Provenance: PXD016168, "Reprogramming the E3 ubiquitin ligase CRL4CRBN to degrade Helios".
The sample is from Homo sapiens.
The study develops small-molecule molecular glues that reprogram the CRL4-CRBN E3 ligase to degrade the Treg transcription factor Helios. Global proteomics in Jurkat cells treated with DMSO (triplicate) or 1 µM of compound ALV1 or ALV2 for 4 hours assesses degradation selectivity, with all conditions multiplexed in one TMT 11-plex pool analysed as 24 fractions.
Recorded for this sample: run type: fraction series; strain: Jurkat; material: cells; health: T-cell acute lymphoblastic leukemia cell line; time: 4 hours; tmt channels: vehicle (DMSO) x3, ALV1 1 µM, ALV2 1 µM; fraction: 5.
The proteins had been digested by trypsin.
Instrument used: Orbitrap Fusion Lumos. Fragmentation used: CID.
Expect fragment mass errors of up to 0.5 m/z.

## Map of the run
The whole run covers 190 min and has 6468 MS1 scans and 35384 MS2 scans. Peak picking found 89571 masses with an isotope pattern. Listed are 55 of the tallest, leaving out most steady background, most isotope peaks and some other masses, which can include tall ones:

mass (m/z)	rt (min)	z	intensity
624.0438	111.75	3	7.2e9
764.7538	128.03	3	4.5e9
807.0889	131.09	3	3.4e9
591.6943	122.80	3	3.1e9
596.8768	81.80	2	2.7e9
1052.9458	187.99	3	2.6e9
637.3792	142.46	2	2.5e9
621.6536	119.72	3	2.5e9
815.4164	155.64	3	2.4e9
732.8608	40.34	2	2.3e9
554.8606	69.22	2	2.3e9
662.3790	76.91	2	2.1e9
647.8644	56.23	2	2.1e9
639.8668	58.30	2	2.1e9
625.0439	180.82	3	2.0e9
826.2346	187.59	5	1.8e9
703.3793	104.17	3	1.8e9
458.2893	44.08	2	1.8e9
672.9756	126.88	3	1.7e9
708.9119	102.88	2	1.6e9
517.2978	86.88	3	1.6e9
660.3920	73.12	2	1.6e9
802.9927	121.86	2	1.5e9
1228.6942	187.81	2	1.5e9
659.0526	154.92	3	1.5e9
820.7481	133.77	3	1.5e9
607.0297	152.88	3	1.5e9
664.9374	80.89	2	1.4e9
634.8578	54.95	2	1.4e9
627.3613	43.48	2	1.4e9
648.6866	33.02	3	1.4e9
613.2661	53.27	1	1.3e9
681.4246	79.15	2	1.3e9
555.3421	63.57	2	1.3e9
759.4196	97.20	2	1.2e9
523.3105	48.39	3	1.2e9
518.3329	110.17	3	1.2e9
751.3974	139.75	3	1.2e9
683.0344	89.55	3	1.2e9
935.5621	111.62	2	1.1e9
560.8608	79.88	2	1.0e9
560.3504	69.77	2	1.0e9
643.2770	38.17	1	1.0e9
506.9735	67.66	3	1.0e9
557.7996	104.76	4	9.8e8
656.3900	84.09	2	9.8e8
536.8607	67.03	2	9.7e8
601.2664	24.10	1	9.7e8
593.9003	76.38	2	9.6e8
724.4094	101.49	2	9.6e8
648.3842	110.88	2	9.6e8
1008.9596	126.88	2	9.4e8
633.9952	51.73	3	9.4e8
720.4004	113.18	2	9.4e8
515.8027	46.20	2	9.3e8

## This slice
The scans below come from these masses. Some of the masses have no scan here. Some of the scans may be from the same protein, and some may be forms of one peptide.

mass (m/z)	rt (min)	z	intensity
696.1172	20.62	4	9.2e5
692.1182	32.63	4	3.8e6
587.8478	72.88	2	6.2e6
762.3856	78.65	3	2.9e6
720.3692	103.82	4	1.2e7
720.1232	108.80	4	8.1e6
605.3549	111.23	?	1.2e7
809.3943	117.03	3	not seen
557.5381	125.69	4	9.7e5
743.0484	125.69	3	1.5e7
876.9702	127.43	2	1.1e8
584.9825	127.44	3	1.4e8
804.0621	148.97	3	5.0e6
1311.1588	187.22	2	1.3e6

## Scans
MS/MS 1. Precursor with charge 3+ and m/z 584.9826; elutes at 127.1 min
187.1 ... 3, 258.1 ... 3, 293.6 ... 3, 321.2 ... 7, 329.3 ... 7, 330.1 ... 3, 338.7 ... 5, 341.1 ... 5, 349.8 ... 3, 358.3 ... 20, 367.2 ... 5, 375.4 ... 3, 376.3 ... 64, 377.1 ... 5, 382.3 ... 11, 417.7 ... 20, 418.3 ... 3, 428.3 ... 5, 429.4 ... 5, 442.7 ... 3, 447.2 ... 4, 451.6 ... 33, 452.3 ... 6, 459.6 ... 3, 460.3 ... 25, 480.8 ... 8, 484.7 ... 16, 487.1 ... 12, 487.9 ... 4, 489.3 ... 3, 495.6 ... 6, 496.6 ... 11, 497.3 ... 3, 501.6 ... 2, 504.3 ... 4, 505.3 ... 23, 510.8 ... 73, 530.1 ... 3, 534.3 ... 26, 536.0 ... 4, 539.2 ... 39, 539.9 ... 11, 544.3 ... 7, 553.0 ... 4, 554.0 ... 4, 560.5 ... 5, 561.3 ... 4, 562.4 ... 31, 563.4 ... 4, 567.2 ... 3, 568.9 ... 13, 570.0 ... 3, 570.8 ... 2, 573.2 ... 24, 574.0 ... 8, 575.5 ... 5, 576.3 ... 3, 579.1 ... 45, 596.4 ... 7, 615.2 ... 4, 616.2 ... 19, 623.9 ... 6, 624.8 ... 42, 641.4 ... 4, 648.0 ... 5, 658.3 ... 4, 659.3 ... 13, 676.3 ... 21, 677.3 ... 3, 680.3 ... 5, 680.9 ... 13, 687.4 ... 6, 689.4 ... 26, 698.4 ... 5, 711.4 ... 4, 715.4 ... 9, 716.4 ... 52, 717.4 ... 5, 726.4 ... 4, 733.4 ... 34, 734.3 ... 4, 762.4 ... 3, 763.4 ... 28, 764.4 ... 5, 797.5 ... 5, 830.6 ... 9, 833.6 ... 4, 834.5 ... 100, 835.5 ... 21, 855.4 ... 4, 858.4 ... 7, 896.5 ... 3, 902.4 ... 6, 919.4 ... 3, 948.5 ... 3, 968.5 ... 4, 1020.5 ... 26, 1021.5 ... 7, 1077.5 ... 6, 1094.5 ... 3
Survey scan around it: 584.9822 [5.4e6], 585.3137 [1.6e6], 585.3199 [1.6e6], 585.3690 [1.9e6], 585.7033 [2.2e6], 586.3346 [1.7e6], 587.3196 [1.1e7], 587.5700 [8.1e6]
Ranked matches:
* (tmt)-DGTLFAWGNGEK(tmt) (99%)
Protein: Eukaryotic translation initiation factor 2A (EIF2A, Q9BY44)
Peak annotations: 358.3 = y1-H2O | 376.3 = y1 | 377.1 = y1+i | 382.3 = b5^2 | 417.7 = b6^2 | 460.3 = y6^2 | 505.3 = y2 | 510.8 = b7^2 | 539.2 = b8^2 | 544.3 = y3-H2O | 562.4 = y3 | 563.4 = y3+i | 579.1 = precursor-H2O^3 | 616.2 = b4 | 624.8 = b10^2 | 658.3 = y4-H2O | 659.3 = y4-NH3 | 676.3 = y4 | 677.3 = y4+i | 689.4 = b11^2 | 715.4 = y5-H2O | 716.4 = y5-NH3 | 717.4 = y5-NH3+i | 733.4 = y5 | 734.3 = y5+i | 763.4 = b5 | 764.4 = b5+i | 834.5 = b6 | 835.5 = b6+i | 919.4 = y6 | 1020.5 = b7 | 1021.5 = b7+i | 1077.5 = b8

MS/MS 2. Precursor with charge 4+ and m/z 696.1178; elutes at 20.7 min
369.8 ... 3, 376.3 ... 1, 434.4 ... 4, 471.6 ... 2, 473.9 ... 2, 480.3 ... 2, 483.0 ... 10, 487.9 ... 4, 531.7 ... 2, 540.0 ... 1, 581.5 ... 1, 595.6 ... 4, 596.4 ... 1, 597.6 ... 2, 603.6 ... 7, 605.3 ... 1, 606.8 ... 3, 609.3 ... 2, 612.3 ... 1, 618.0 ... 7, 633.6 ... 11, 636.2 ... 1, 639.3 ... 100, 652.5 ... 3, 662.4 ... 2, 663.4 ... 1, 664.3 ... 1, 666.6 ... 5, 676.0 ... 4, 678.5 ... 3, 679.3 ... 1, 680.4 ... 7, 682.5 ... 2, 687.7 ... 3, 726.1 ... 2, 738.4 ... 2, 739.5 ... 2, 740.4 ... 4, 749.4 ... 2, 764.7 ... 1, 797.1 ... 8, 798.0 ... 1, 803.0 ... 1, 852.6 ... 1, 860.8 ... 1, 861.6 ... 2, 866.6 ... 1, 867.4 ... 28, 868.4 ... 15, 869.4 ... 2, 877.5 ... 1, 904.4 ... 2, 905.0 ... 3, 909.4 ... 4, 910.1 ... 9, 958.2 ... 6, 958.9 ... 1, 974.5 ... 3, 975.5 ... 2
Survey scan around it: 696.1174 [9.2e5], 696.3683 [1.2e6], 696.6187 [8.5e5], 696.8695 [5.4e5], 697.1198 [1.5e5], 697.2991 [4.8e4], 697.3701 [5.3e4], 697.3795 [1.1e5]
Ranked matches:
* (tmt)-LHEEEPPQNM(ox)K(tmt)PQSGNDK(tmt) (99%)
Protein: Eukaryotic translation initiation factor 2A (EIF2A, Q9BY44)
Peak annotations: 369.8 = b4^2 | 434.4 = b5^2 | 483.0 = b6^2 | 639.3 = y13^3 | 652.5 = b9^2 | 666.6 = y8^2 | 738.4 = b4 | 749.4 = y5 | 797.1 = y10^2 | 867.4 = b5 | 868.4 = b5+i | 958.2 = y13^2 | 974.5 = y7 | 975.5 = y7+i

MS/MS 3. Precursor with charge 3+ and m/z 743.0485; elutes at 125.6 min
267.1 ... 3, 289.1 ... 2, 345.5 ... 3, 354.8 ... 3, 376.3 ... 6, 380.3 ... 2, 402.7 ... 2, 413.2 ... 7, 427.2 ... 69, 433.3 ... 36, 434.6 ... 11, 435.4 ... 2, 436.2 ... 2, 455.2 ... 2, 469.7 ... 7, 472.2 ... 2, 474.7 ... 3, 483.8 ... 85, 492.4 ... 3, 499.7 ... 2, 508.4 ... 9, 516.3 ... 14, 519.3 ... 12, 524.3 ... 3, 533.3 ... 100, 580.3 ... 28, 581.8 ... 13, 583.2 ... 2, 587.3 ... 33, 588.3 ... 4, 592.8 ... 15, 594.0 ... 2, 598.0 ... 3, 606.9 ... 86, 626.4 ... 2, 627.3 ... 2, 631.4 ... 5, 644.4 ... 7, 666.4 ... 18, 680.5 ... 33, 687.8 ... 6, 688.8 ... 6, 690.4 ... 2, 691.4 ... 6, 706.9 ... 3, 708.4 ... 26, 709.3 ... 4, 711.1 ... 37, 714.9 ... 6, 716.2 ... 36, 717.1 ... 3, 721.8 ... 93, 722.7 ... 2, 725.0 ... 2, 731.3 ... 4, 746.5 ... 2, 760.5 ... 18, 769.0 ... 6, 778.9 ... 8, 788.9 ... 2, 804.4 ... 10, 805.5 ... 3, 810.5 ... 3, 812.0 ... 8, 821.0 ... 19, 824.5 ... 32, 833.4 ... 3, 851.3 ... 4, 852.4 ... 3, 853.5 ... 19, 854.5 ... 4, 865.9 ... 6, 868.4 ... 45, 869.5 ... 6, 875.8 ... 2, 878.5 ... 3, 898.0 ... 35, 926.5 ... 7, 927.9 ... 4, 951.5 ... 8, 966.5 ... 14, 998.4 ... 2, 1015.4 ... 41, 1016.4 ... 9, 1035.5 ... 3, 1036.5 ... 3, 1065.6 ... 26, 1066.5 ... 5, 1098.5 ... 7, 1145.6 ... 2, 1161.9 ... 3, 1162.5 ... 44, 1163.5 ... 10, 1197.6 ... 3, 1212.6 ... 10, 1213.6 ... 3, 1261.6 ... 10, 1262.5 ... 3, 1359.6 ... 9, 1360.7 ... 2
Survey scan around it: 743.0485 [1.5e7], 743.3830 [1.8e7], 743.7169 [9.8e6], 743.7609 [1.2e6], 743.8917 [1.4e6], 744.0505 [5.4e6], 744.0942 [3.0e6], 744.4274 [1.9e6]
Ranked matches:
* (tmt)-LEDEHLVFFC(cam)QM(ox)GK(tmt) (99%)
Protein: Thiosulfate:glutathione sulfurtransferase (TSTD1, Q8NFU3)
Peak annotations: 376.3 = y1 | 427.2 = b5^2 | 433.3 = y2 | 434.6 = y5^2 | 472.2 = b2 | 483.8 = b6^2 | 508.4 = y6^2 | 533.3 = b7^2 | 580.3 = y3 | 581.8 = y7^2 | 587.3 = b3 | 588.3 = b3+i | 606.9 = b8^2 | 631.4 = y8^2 | 680.5 = b9^2 | 687.8 = y9^2 | 691.4 = y4-NH3 | 708.4 = y4 | 709.3 = y4+i | 760.5 = b10^2 | 821.0 = y11^2 | 824.5 = b11^2 | 853.5 = b5 | 854.5 = b5+i | 868.4 = y5 | 869.5 = y5+i | 878.5 = y12^2 | 898.0 = b12^2 | 926.5 = b13^2 | 966.5 = b6 | 998.4 = y6-NH3 | 1015.4 = y6 | 1016.4 = y6+i | 1065.6 = b7 | 1066.5 = b7+i | 1162.5 = y7 | 1163.5 = y7+i | 1212.6 = b8 | 1213.6 = b8+i | 1261.6 = y8 | 1262.5 = y8+i | 1359.6 = b9 | 1360.7 = b9+i

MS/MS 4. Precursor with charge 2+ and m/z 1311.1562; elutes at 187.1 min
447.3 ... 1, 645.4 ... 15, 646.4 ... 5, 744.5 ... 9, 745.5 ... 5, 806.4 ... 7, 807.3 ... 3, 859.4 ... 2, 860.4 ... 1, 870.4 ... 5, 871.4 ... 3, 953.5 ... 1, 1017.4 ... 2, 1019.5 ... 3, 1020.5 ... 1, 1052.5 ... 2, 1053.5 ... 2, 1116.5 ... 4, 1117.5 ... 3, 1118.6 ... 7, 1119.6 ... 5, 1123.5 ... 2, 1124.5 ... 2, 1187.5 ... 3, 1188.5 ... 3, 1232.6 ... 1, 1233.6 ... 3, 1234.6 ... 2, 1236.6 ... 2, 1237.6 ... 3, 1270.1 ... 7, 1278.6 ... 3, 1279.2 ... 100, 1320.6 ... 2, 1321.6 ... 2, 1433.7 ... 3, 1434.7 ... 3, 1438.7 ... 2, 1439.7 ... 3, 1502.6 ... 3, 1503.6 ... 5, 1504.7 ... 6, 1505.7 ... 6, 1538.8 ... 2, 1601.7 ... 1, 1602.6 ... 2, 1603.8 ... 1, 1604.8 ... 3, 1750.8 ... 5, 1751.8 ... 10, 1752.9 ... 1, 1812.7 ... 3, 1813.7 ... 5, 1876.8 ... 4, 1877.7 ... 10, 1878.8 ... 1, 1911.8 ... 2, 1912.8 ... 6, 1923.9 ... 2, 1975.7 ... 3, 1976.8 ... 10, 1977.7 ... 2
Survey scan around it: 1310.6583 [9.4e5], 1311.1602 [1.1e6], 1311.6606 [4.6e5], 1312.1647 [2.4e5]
Ranked matches: no confident match

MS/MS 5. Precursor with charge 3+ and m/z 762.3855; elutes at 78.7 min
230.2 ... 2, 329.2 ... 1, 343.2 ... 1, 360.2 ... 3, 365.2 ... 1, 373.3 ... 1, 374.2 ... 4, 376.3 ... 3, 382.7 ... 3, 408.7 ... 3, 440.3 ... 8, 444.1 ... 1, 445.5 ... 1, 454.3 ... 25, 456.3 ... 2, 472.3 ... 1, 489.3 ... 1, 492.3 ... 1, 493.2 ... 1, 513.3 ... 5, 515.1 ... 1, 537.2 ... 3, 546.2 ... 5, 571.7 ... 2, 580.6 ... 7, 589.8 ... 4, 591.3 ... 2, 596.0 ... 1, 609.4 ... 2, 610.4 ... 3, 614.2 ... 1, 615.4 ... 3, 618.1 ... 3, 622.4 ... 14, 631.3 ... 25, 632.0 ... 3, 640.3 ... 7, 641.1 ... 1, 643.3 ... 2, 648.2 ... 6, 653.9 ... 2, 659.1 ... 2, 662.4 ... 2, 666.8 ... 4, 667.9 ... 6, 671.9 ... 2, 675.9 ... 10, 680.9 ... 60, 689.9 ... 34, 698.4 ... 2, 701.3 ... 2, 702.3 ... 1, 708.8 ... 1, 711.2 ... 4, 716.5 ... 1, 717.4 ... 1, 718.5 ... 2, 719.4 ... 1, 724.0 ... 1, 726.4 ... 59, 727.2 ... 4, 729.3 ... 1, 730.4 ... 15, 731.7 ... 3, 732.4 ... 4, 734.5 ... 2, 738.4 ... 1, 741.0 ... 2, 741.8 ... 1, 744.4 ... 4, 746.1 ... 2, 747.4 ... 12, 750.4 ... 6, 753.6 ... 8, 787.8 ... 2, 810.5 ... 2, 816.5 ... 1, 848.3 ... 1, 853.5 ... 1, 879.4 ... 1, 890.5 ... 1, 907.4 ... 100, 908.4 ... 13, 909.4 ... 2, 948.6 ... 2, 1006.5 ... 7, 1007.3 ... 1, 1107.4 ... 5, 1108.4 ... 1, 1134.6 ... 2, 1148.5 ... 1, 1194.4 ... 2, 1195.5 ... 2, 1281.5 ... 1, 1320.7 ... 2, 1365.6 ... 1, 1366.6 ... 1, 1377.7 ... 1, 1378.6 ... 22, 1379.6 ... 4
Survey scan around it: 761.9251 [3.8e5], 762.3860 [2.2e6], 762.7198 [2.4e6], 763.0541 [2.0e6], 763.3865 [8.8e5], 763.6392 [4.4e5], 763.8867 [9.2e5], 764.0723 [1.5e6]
Ranked matches:
* (tmt)-LIGPHC(cam)PSSTVPVMSASC(cam)R (99%)
Protein: cAMP-regulated phosphoprotein 21 (ARPP21, Q9UBL0)
Peak annotations: 374.2 = b5^2 | 454.3 = b6^2 or y8^2 | 456.3 = b2 | 513.3 = b3 | 589.8 = b9^2 | 610.4 = b4 | 631.3 = b10-H2O^2 | 640.3 = b10^2 | 680.9 = b11-H2O^2 or y13-H2O^2 | 689.9 = y13^2 or b11^2 | 711.2 = y6 | 730.4 = b5-NH3 or b12-NH3^2 | 747.4 = b5 | 907.4 = y8 | 908.4 = y8+i | 1006.5 = y9 | 1007.3 = y9+i | 1107.4 = y10 | 1108.4 = y10+i | 1194.4 = y11 | 1195.5 = y11+i | 1378.6 = y13 or b11

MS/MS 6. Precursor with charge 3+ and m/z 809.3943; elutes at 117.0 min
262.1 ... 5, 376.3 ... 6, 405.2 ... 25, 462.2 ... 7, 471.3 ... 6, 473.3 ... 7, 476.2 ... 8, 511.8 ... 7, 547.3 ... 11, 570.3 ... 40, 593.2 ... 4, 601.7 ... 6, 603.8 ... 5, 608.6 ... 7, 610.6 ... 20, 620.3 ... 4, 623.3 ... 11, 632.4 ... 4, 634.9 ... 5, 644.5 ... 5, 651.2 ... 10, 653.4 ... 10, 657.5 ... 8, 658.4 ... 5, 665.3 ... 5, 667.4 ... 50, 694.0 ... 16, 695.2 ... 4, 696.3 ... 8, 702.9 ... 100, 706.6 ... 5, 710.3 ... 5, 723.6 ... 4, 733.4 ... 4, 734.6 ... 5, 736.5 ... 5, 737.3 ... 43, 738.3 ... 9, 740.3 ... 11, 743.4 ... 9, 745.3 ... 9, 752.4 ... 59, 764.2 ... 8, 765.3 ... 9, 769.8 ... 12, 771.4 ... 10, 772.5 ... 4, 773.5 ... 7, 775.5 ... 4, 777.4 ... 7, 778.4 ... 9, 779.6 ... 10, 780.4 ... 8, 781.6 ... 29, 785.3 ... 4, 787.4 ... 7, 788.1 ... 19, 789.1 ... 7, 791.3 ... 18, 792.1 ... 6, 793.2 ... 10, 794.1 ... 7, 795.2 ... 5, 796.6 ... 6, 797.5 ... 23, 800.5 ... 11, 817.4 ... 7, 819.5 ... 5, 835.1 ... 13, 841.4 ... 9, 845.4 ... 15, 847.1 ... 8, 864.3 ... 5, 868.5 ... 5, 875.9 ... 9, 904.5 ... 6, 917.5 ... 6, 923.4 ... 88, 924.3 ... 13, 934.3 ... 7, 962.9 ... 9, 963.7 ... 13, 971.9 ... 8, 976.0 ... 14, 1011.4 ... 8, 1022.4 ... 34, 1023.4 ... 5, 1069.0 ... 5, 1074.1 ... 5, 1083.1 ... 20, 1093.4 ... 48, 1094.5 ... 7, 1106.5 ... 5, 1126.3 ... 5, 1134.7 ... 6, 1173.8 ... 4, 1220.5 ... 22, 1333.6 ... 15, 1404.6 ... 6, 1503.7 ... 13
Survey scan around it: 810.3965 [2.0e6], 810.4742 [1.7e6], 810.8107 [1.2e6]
Ranked matches:
* (tmt)-QLVSC(cam)SSDGGIAVWNM(ox)DVSR (99%)
Protein: WD repeat and FYVE domain-containing protein 1 (WDFY1, Q8IWB7)
Peak annotations: 262.1 = y2 | 462.2 = y7^2 | 471.3 = b2 | 476.2 = y4 | 511.8 = y8^2 | 547.3 = y9^2 | 570.3 = b3 | 601.7 = b10-H2O^2 | 603.8 = y10^2 | 610.6 = b10^2 | 623.3 = y5 | 632.4 = y11^2 | 657.5 = b4 | 667.4 = b11^2 | 694.0 = b12-H2O^2 | 702.9 = b12^2 | 737.3 = y6 | 738.3 = y6+i | 743.4 = b13-H2O^2 | 752.4 = b13^2 | 817.4 = b5 | 845.4 = b14^2 | 904.5 = b6 | 923.4 = y7 | 924.3 = y7+i | 976.0 = b16^2 | 1022.4 = y8 | 1023.4 = y8+i | 1083.1 = b18^2 | 1093.4 = y9 | 1094.5 = y9+i | 1106.5 = b8 | 1220.5 = b10 | 1333.6 = b11 | 1404.6 = b12 | 1503.7 = b13

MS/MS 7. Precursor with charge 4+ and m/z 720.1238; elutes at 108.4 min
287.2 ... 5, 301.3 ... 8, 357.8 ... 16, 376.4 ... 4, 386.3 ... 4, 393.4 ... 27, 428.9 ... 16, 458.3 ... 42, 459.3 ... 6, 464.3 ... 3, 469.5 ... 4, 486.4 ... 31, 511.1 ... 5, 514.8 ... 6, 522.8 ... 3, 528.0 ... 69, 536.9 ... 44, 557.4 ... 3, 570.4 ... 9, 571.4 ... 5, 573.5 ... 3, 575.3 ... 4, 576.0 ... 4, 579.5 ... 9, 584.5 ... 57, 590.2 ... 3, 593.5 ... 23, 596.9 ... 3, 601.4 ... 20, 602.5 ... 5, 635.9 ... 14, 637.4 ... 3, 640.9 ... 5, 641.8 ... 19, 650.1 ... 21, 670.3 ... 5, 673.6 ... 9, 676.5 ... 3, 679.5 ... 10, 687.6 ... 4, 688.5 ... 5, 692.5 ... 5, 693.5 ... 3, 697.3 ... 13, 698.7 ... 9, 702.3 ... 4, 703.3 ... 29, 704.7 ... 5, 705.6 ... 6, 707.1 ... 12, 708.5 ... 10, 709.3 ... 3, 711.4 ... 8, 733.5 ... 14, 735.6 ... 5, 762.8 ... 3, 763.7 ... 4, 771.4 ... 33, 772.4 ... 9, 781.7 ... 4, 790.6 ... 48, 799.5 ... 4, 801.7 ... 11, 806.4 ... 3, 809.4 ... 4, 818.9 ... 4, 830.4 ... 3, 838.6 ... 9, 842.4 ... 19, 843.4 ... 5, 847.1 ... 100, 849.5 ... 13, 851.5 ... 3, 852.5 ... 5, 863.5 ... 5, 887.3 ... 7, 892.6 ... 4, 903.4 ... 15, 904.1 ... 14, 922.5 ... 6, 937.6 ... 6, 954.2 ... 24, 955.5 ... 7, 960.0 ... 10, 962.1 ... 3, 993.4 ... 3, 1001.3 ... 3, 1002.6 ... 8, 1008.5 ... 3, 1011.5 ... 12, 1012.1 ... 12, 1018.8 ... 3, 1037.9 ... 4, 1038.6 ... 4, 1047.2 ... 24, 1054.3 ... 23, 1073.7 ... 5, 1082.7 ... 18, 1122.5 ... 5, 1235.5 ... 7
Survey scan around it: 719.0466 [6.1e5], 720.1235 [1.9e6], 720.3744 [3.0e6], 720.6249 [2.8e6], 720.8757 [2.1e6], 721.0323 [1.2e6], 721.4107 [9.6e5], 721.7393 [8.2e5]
Ranked matches:
* (tmt)-FSHLAADTIINGGATSHLAPTDPADR (99%)
Protein: Huntingtin-interacting protein 1-related protein (HIP1R, O75146)
Peak annotations: 301.3 = b3^2 | 357.8 = b4^2 | 393.4 = b5^2 | 428.9 = b6^2 | 458.3 = y4 | 459.3 = y4+i | 464.3 = b2 | 486.4 = b7^2 | 536.9 = b8^2 | 593.5 = b9^2 | 601.4 = b3 | 602.5 = b3+i | 641.8 = b17^3 | 650.1 = b10^2 | 676.5 = y13^2 | 679.5 = b18^3 | 698.7 = y21^3 | 703.3 = b19^3 | 707.1 = b11^2 | 733.5 = y15^2 | 771.4 = y7 | 772.4 = y7+i | 790.6 = y16^2 | 842.4 = y8 | 843.4 = y8+i | 847.1 = y17^2 | 903.4 = y18^2 | 954.2 = y19^2 | 955.5 = y9 | 962.1 = b17^2 | 1002.6 = y20-H2O^2 | 1011.5 = y20^2 | 1047.2 = y21^2 | 1054.3 = b19^2 | 1082.7 = y22^2

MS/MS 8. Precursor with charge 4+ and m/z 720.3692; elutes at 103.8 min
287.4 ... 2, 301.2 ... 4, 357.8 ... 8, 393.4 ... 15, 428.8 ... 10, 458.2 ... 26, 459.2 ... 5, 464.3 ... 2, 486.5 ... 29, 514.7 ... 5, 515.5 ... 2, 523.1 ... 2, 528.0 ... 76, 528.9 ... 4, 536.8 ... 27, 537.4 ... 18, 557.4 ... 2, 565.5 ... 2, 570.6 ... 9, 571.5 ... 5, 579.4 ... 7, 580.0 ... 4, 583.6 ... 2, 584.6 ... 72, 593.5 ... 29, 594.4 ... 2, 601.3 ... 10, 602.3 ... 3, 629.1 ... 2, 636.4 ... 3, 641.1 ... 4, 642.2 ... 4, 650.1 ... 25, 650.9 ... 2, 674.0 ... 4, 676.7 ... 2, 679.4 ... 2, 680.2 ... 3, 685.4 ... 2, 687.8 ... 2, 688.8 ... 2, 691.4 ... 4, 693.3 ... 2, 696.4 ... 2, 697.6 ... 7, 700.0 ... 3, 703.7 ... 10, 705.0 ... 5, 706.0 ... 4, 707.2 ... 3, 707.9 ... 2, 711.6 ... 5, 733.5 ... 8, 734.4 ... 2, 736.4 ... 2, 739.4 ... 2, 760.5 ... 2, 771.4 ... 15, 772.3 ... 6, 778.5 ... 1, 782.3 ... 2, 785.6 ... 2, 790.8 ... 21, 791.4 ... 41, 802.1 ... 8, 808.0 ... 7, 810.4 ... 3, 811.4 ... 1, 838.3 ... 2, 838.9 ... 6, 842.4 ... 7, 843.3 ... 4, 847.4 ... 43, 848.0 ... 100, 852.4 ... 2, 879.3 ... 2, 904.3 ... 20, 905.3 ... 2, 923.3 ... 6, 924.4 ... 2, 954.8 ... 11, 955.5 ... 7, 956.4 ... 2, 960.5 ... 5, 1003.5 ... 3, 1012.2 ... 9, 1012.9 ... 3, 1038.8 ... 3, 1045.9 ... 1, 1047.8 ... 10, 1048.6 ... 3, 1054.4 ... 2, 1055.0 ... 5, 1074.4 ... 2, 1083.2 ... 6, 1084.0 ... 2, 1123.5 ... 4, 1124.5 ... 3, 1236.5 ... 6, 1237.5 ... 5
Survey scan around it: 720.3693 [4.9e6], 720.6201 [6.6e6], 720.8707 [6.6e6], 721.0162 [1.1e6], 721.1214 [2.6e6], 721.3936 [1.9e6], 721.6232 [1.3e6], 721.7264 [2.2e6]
Compared with scan 7, the neutral mass is about 0.98 Da heavier. The peaks in common include that scan's b10^2, b19^3, y4, y7, y8, y9, y15^2 and y17^2.
Ranked matches:
* (tmt)-FSHLAADTIIN(deam)GGATSHLAPTDPADR (95%)
Protein: Huntingtin-interacting protein 1-related protein (HIP1R, O75146)
Peak annotations: 357.8 = b4^2 | 393.4 = b5^2 | 428.8 = b6^2 | 458.2 = y4 | 459.2 = y4+i | 486.5 = b7^2 | 528.0 = y16^3 or b8-H2O^2 | 536.8 = b8^2 | 593.5 = b9^2 | 601.3 = b3 | 602.3 = b3+i | 650.1 = b10^2 | 703.7 = b19^3 | 705.0 = y14^2 | 733.5 = y15^2 | 771.4 = y7 | 772.3 = y7+i | 790.8 = y16^2 or b14-H2O^2 | 842.4 = y8 | 843.3 = y8+i | 847.4 = y17^2 | 904.3 = y18^2 | 954.8 = y19^2 | 955.5 = y9 | 956.4 = y9+i | 1012.2 = y20^2 | 1047.8 = y21^2 | 1083.2 = y22^2

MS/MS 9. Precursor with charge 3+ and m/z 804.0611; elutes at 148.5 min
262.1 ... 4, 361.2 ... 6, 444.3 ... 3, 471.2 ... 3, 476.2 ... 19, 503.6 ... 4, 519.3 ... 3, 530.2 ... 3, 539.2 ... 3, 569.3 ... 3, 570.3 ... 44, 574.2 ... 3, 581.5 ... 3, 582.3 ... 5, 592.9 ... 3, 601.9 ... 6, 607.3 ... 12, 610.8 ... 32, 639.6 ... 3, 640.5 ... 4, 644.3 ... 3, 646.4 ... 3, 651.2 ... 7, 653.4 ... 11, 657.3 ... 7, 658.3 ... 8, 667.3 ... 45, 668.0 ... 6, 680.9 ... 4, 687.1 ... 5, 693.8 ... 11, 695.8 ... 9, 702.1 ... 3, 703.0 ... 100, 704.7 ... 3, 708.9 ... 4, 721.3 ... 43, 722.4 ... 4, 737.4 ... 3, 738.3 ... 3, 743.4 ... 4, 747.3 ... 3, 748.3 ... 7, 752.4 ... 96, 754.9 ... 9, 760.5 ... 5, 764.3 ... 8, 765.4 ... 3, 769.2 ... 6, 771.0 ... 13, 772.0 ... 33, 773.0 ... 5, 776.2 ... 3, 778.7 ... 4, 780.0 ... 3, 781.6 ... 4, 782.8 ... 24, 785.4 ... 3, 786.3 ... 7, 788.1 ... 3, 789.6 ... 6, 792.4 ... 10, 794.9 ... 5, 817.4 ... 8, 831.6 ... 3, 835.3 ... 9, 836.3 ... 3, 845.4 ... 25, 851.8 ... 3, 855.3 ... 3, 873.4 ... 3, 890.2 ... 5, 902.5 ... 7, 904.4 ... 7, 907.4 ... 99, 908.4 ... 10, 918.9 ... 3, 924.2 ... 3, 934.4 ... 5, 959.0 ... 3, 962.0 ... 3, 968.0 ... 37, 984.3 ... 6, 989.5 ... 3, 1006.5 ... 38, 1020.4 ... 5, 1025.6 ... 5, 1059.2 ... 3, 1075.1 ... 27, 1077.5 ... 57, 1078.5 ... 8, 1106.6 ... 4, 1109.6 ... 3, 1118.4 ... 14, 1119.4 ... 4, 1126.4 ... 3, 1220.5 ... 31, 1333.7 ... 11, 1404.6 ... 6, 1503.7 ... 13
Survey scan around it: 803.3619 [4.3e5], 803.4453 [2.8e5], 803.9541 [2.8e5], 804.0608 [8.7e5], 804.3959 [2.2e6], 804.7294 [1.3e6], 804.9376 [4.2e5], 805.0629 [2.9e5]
Against scan 6, this peptide measures about 16.00 Da lighter. Recurring here: scan 6's b11^2, b12, b12^2, b13, b13^2, b14^2, y2 and y4. Shifted by that mass, divided by the ion's charge: that scan's b16^2 to 968.0, b18^2 to 1075.1, y5 to 607.3, y6 to 721.3, y7 to 907.4.
Ranked matches:
* (tmt)-QLVSC(cam)SSDGGIAVWNMDVSR (99%)
Protein: WD repeat and FYVE domain-containing protein 1 (WDFY1, Q8IWB7)
Peak annotations: 262.1 = y2 | 361.2 = y3 | 471.2 = b2 | 476.2 = y4 | 570.3 = b3 | 607.3 = y5 | 610.8 = b10^2 | 657.3 = b4 | 667.3 = b11^2 | 693.8 = b12-H2O^2 | 703.0 = b12^2 | 721.3 = y6 | 722.4 = y6+i | 752.4 = b13^2 | 817.4 = b5 | 845.4 = b14^2 | 902.5 = b15^2 | 904.4 = b6 | 907.4 = y7 | 908.4 = y7+i | 968.0 = b16^2 | 989.5 = y8-NH3 | 1006.5 = y8 | 1025.6 = b17^2 | 1075.1 = b18^2 | 1077.5 = y9 | 1078.5 = y9+i | 1106.6 = b8 | 1118.4 = b19^2 | 1220.5 = b10 | 1333.7 = b11 | 1404.6 = b12 | 1503.7 = b13

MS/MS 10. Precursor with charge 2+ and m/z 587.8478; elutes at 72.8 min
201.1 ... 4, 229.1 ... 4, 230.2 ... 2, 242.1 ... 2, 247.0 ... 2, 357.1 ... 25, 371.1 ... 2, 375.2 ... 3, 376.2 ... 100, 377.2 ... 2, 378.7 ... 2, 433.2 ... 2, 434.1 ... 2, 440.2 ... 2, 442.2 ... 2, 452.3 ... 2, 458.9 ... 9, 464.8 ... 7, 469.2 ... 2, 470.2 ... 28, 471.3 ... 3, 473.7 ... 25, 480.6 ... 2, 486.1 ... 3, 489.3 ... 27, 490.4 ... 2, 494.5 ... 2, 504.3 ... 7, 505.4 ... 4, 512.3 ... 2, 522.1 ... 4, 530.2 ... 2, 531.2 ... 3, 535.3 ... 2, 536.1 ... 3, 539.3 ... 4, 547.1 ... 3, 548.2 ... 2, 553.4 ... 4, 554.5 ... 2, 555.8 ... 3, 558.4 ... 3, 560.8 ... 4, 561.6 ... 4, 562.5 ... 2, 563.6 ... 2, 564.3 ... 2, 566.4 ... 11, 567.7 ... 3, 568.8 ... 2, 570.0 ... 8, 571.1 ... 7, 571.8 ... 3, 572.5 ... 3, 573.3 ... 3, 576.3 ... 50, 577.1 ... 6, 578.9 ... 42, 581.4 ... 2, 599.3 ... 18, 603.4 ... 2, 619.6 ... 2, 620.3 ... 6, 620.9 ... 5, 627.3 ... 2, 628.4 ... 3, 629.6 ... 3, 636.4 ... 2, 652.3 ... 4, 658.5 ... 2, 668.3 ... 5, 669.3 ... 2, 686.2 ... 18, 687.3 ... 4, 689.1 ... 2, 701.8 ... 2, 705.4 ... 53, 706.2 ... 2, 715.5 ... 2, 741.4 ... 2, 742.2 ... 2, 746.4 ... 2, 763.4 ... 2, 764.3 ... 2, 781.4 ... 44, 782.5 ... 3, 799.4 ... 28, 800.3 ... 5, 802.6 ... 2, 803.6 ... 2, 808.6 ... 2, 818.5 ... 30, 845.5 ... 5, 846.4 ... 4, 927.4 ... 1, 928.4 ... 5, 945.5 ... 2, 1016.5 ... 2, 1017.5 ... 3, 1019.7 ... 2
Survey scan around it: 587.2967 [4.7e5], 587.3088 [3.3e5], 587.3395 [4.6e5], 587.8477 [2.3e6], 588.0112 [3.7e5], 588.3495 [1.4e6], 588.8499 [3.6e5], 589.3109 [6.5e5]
Ranked matches:
* DLQIESLK(tmt) (99%)
Protein: Huntingtin-interacting protein 1-related protein (HIP1R, O75146)
Peak annotations: 201.1 = a2 | 229.1 = b2 | 357.1 = b3 | 376.2 = y1 | 377.2 = y1+i | 442.2 = a4 | 470.2 = b4 | 473.7 = y6^2 | 489.3 = y2 | 490.4 = y2+i | 576.3 = y3 | 578.9 = precursor-H2O^2 | 599.3 = b5 | 668.3 = b6-H2O | 686.2 = b6 | 705.4 = y4 | 706.2 = y4+i | 781.4 = b7-H2O | 782.5 = b7-H2O+i | 799.4 = b7 | 800.3 = b7+i | 818.5 = y5

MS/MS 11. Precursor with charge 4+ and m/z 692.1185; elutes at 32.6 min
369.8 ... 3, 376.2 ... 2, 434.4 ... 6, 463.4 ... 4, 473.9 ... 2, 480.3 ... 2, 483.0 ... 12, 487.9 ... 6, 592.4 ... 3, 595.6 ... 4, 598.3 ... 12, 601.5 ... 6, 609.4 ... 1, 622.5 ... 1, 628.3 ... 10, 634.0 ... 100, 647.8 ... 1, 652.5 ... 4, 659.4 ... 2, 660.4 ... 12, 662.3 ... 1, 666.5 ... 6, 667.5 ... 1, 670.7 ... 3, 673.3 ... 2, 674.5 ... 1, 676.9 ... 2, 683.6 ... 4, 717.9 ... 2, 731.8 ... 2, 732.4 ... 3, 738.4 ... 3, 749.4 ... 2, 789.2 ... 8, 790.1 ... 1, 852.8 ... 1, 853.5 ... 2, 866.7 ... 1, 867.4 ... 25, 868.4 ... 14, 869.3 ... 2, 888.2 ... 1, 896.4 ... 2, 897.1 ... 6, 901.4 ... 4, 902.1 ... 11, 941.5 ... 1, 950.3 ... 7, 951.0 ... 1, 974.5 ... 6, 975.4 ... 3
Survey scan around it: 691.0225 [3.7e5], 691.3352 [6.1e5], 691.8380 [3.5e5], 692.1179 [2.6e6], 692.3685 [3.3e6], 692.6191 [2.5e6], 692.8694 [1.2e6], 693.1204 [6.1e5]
Compared with scan 2, this peptide measures about 16.00 Da lighter. The peaks in common include that scan's b4, b4^2, b5, b5^2, b6^2, b9^2, y7 and y8^2. Moved by the same mass, divided by the ion's charge: scan 2's y10^2 to 789.2, y13^2 to 950.3, y13^3 to 634.0.
Ranked matches:
* (tmt)-LHEEEPPQNMK(tmt)PQSGNDK(tmt) (99%)
Protein: Eukaryotic translation initiation factor 2A (EIF2A, Q9BY44)
Peak annotations: 369.8 = b4^2 | 434.4 = b5^2 | 480.3 = b2 | 483.0 = b6^2 | 598.3 = b11^3 | 634.0 = y13^3 | 652.5 = b9^2 | 666.5 = y8^2 | 717.9 = b10^2 | 738.4 = b4 | 789.2 = y10^2 | 867.4 = b5 | 868.4 = b5+i | 896.4 = b11^2 | 950.3 = y13^2 | 974.5 = y7 | 975.4 = y7+i

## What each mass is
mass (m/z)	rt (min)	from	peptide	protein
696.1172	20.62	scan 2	(tmt)-LHEEEPPQNM(ox)K(tmt)PQSGNDK(tmt)	EIF2A
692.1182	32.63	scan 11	(tmt)-LHEEEPPQNMK(tmt)PQSGNDK(tmt)	EIF2A
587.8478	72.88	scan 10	DLQIESLK(tmt)	HIP1R
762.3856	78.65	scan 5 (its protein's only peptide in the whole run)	(tmt)-LIGPHC(cam)PSSTVPVMSASC(cam)R	ARPP21 (rests on one peptide)
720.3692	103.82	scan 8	(tmt)-FSHLAADTIIN(deam)GGATSHLAPTDPADR	HIP1R
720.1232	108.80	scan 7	(tmt)-FSHLAADTIINGGATSHLAPTDPADR	HIP1R
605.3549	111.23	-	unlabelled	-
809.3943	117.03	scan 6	(tmt)-QLVSC(cam)SSDGGIAVWNM(ox)DVSR	WDFY1
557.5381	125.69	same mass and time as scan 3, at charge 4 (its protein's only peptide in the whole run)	(tmt)-LEDEHLVFFC(cam)QM(ox)GK(tmt)	TSTD1 (rests on one peptide)
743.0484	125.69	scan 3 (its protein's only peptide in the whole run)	(tmt)-LEDEHLVFFC(cam)QM(ox)GK(tmt)	TSTD1 (rests on one peptide)
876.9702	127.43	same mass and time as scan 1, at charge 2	(tmt)-DGTLFAWGNGEK(tmt)	EIF2A
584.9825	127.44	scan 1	(tmt)-DGTLFAWGNGEK(tmt)	EIF2A
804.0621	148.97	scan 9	(tmt)-QLVSC(cam)SSDGGIAVWNMDVSR	WDFY1
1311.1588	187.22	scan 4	unlabelled	-

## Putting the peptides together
- Scans 1, 2 and 11: 2 peptides of Eukaryotic translation initiation factor 2A (EIF2A, Q9BY44). These scans cover residues 47-58 and 461-478 of its 585 residues.
- Scans 7, 8 and 10: 2 peptides of Huntingtin-interacting protein 1-related protein (HIP1R, O75146). These scans cover residues 353-360 and 695-720 of its 1068 residues.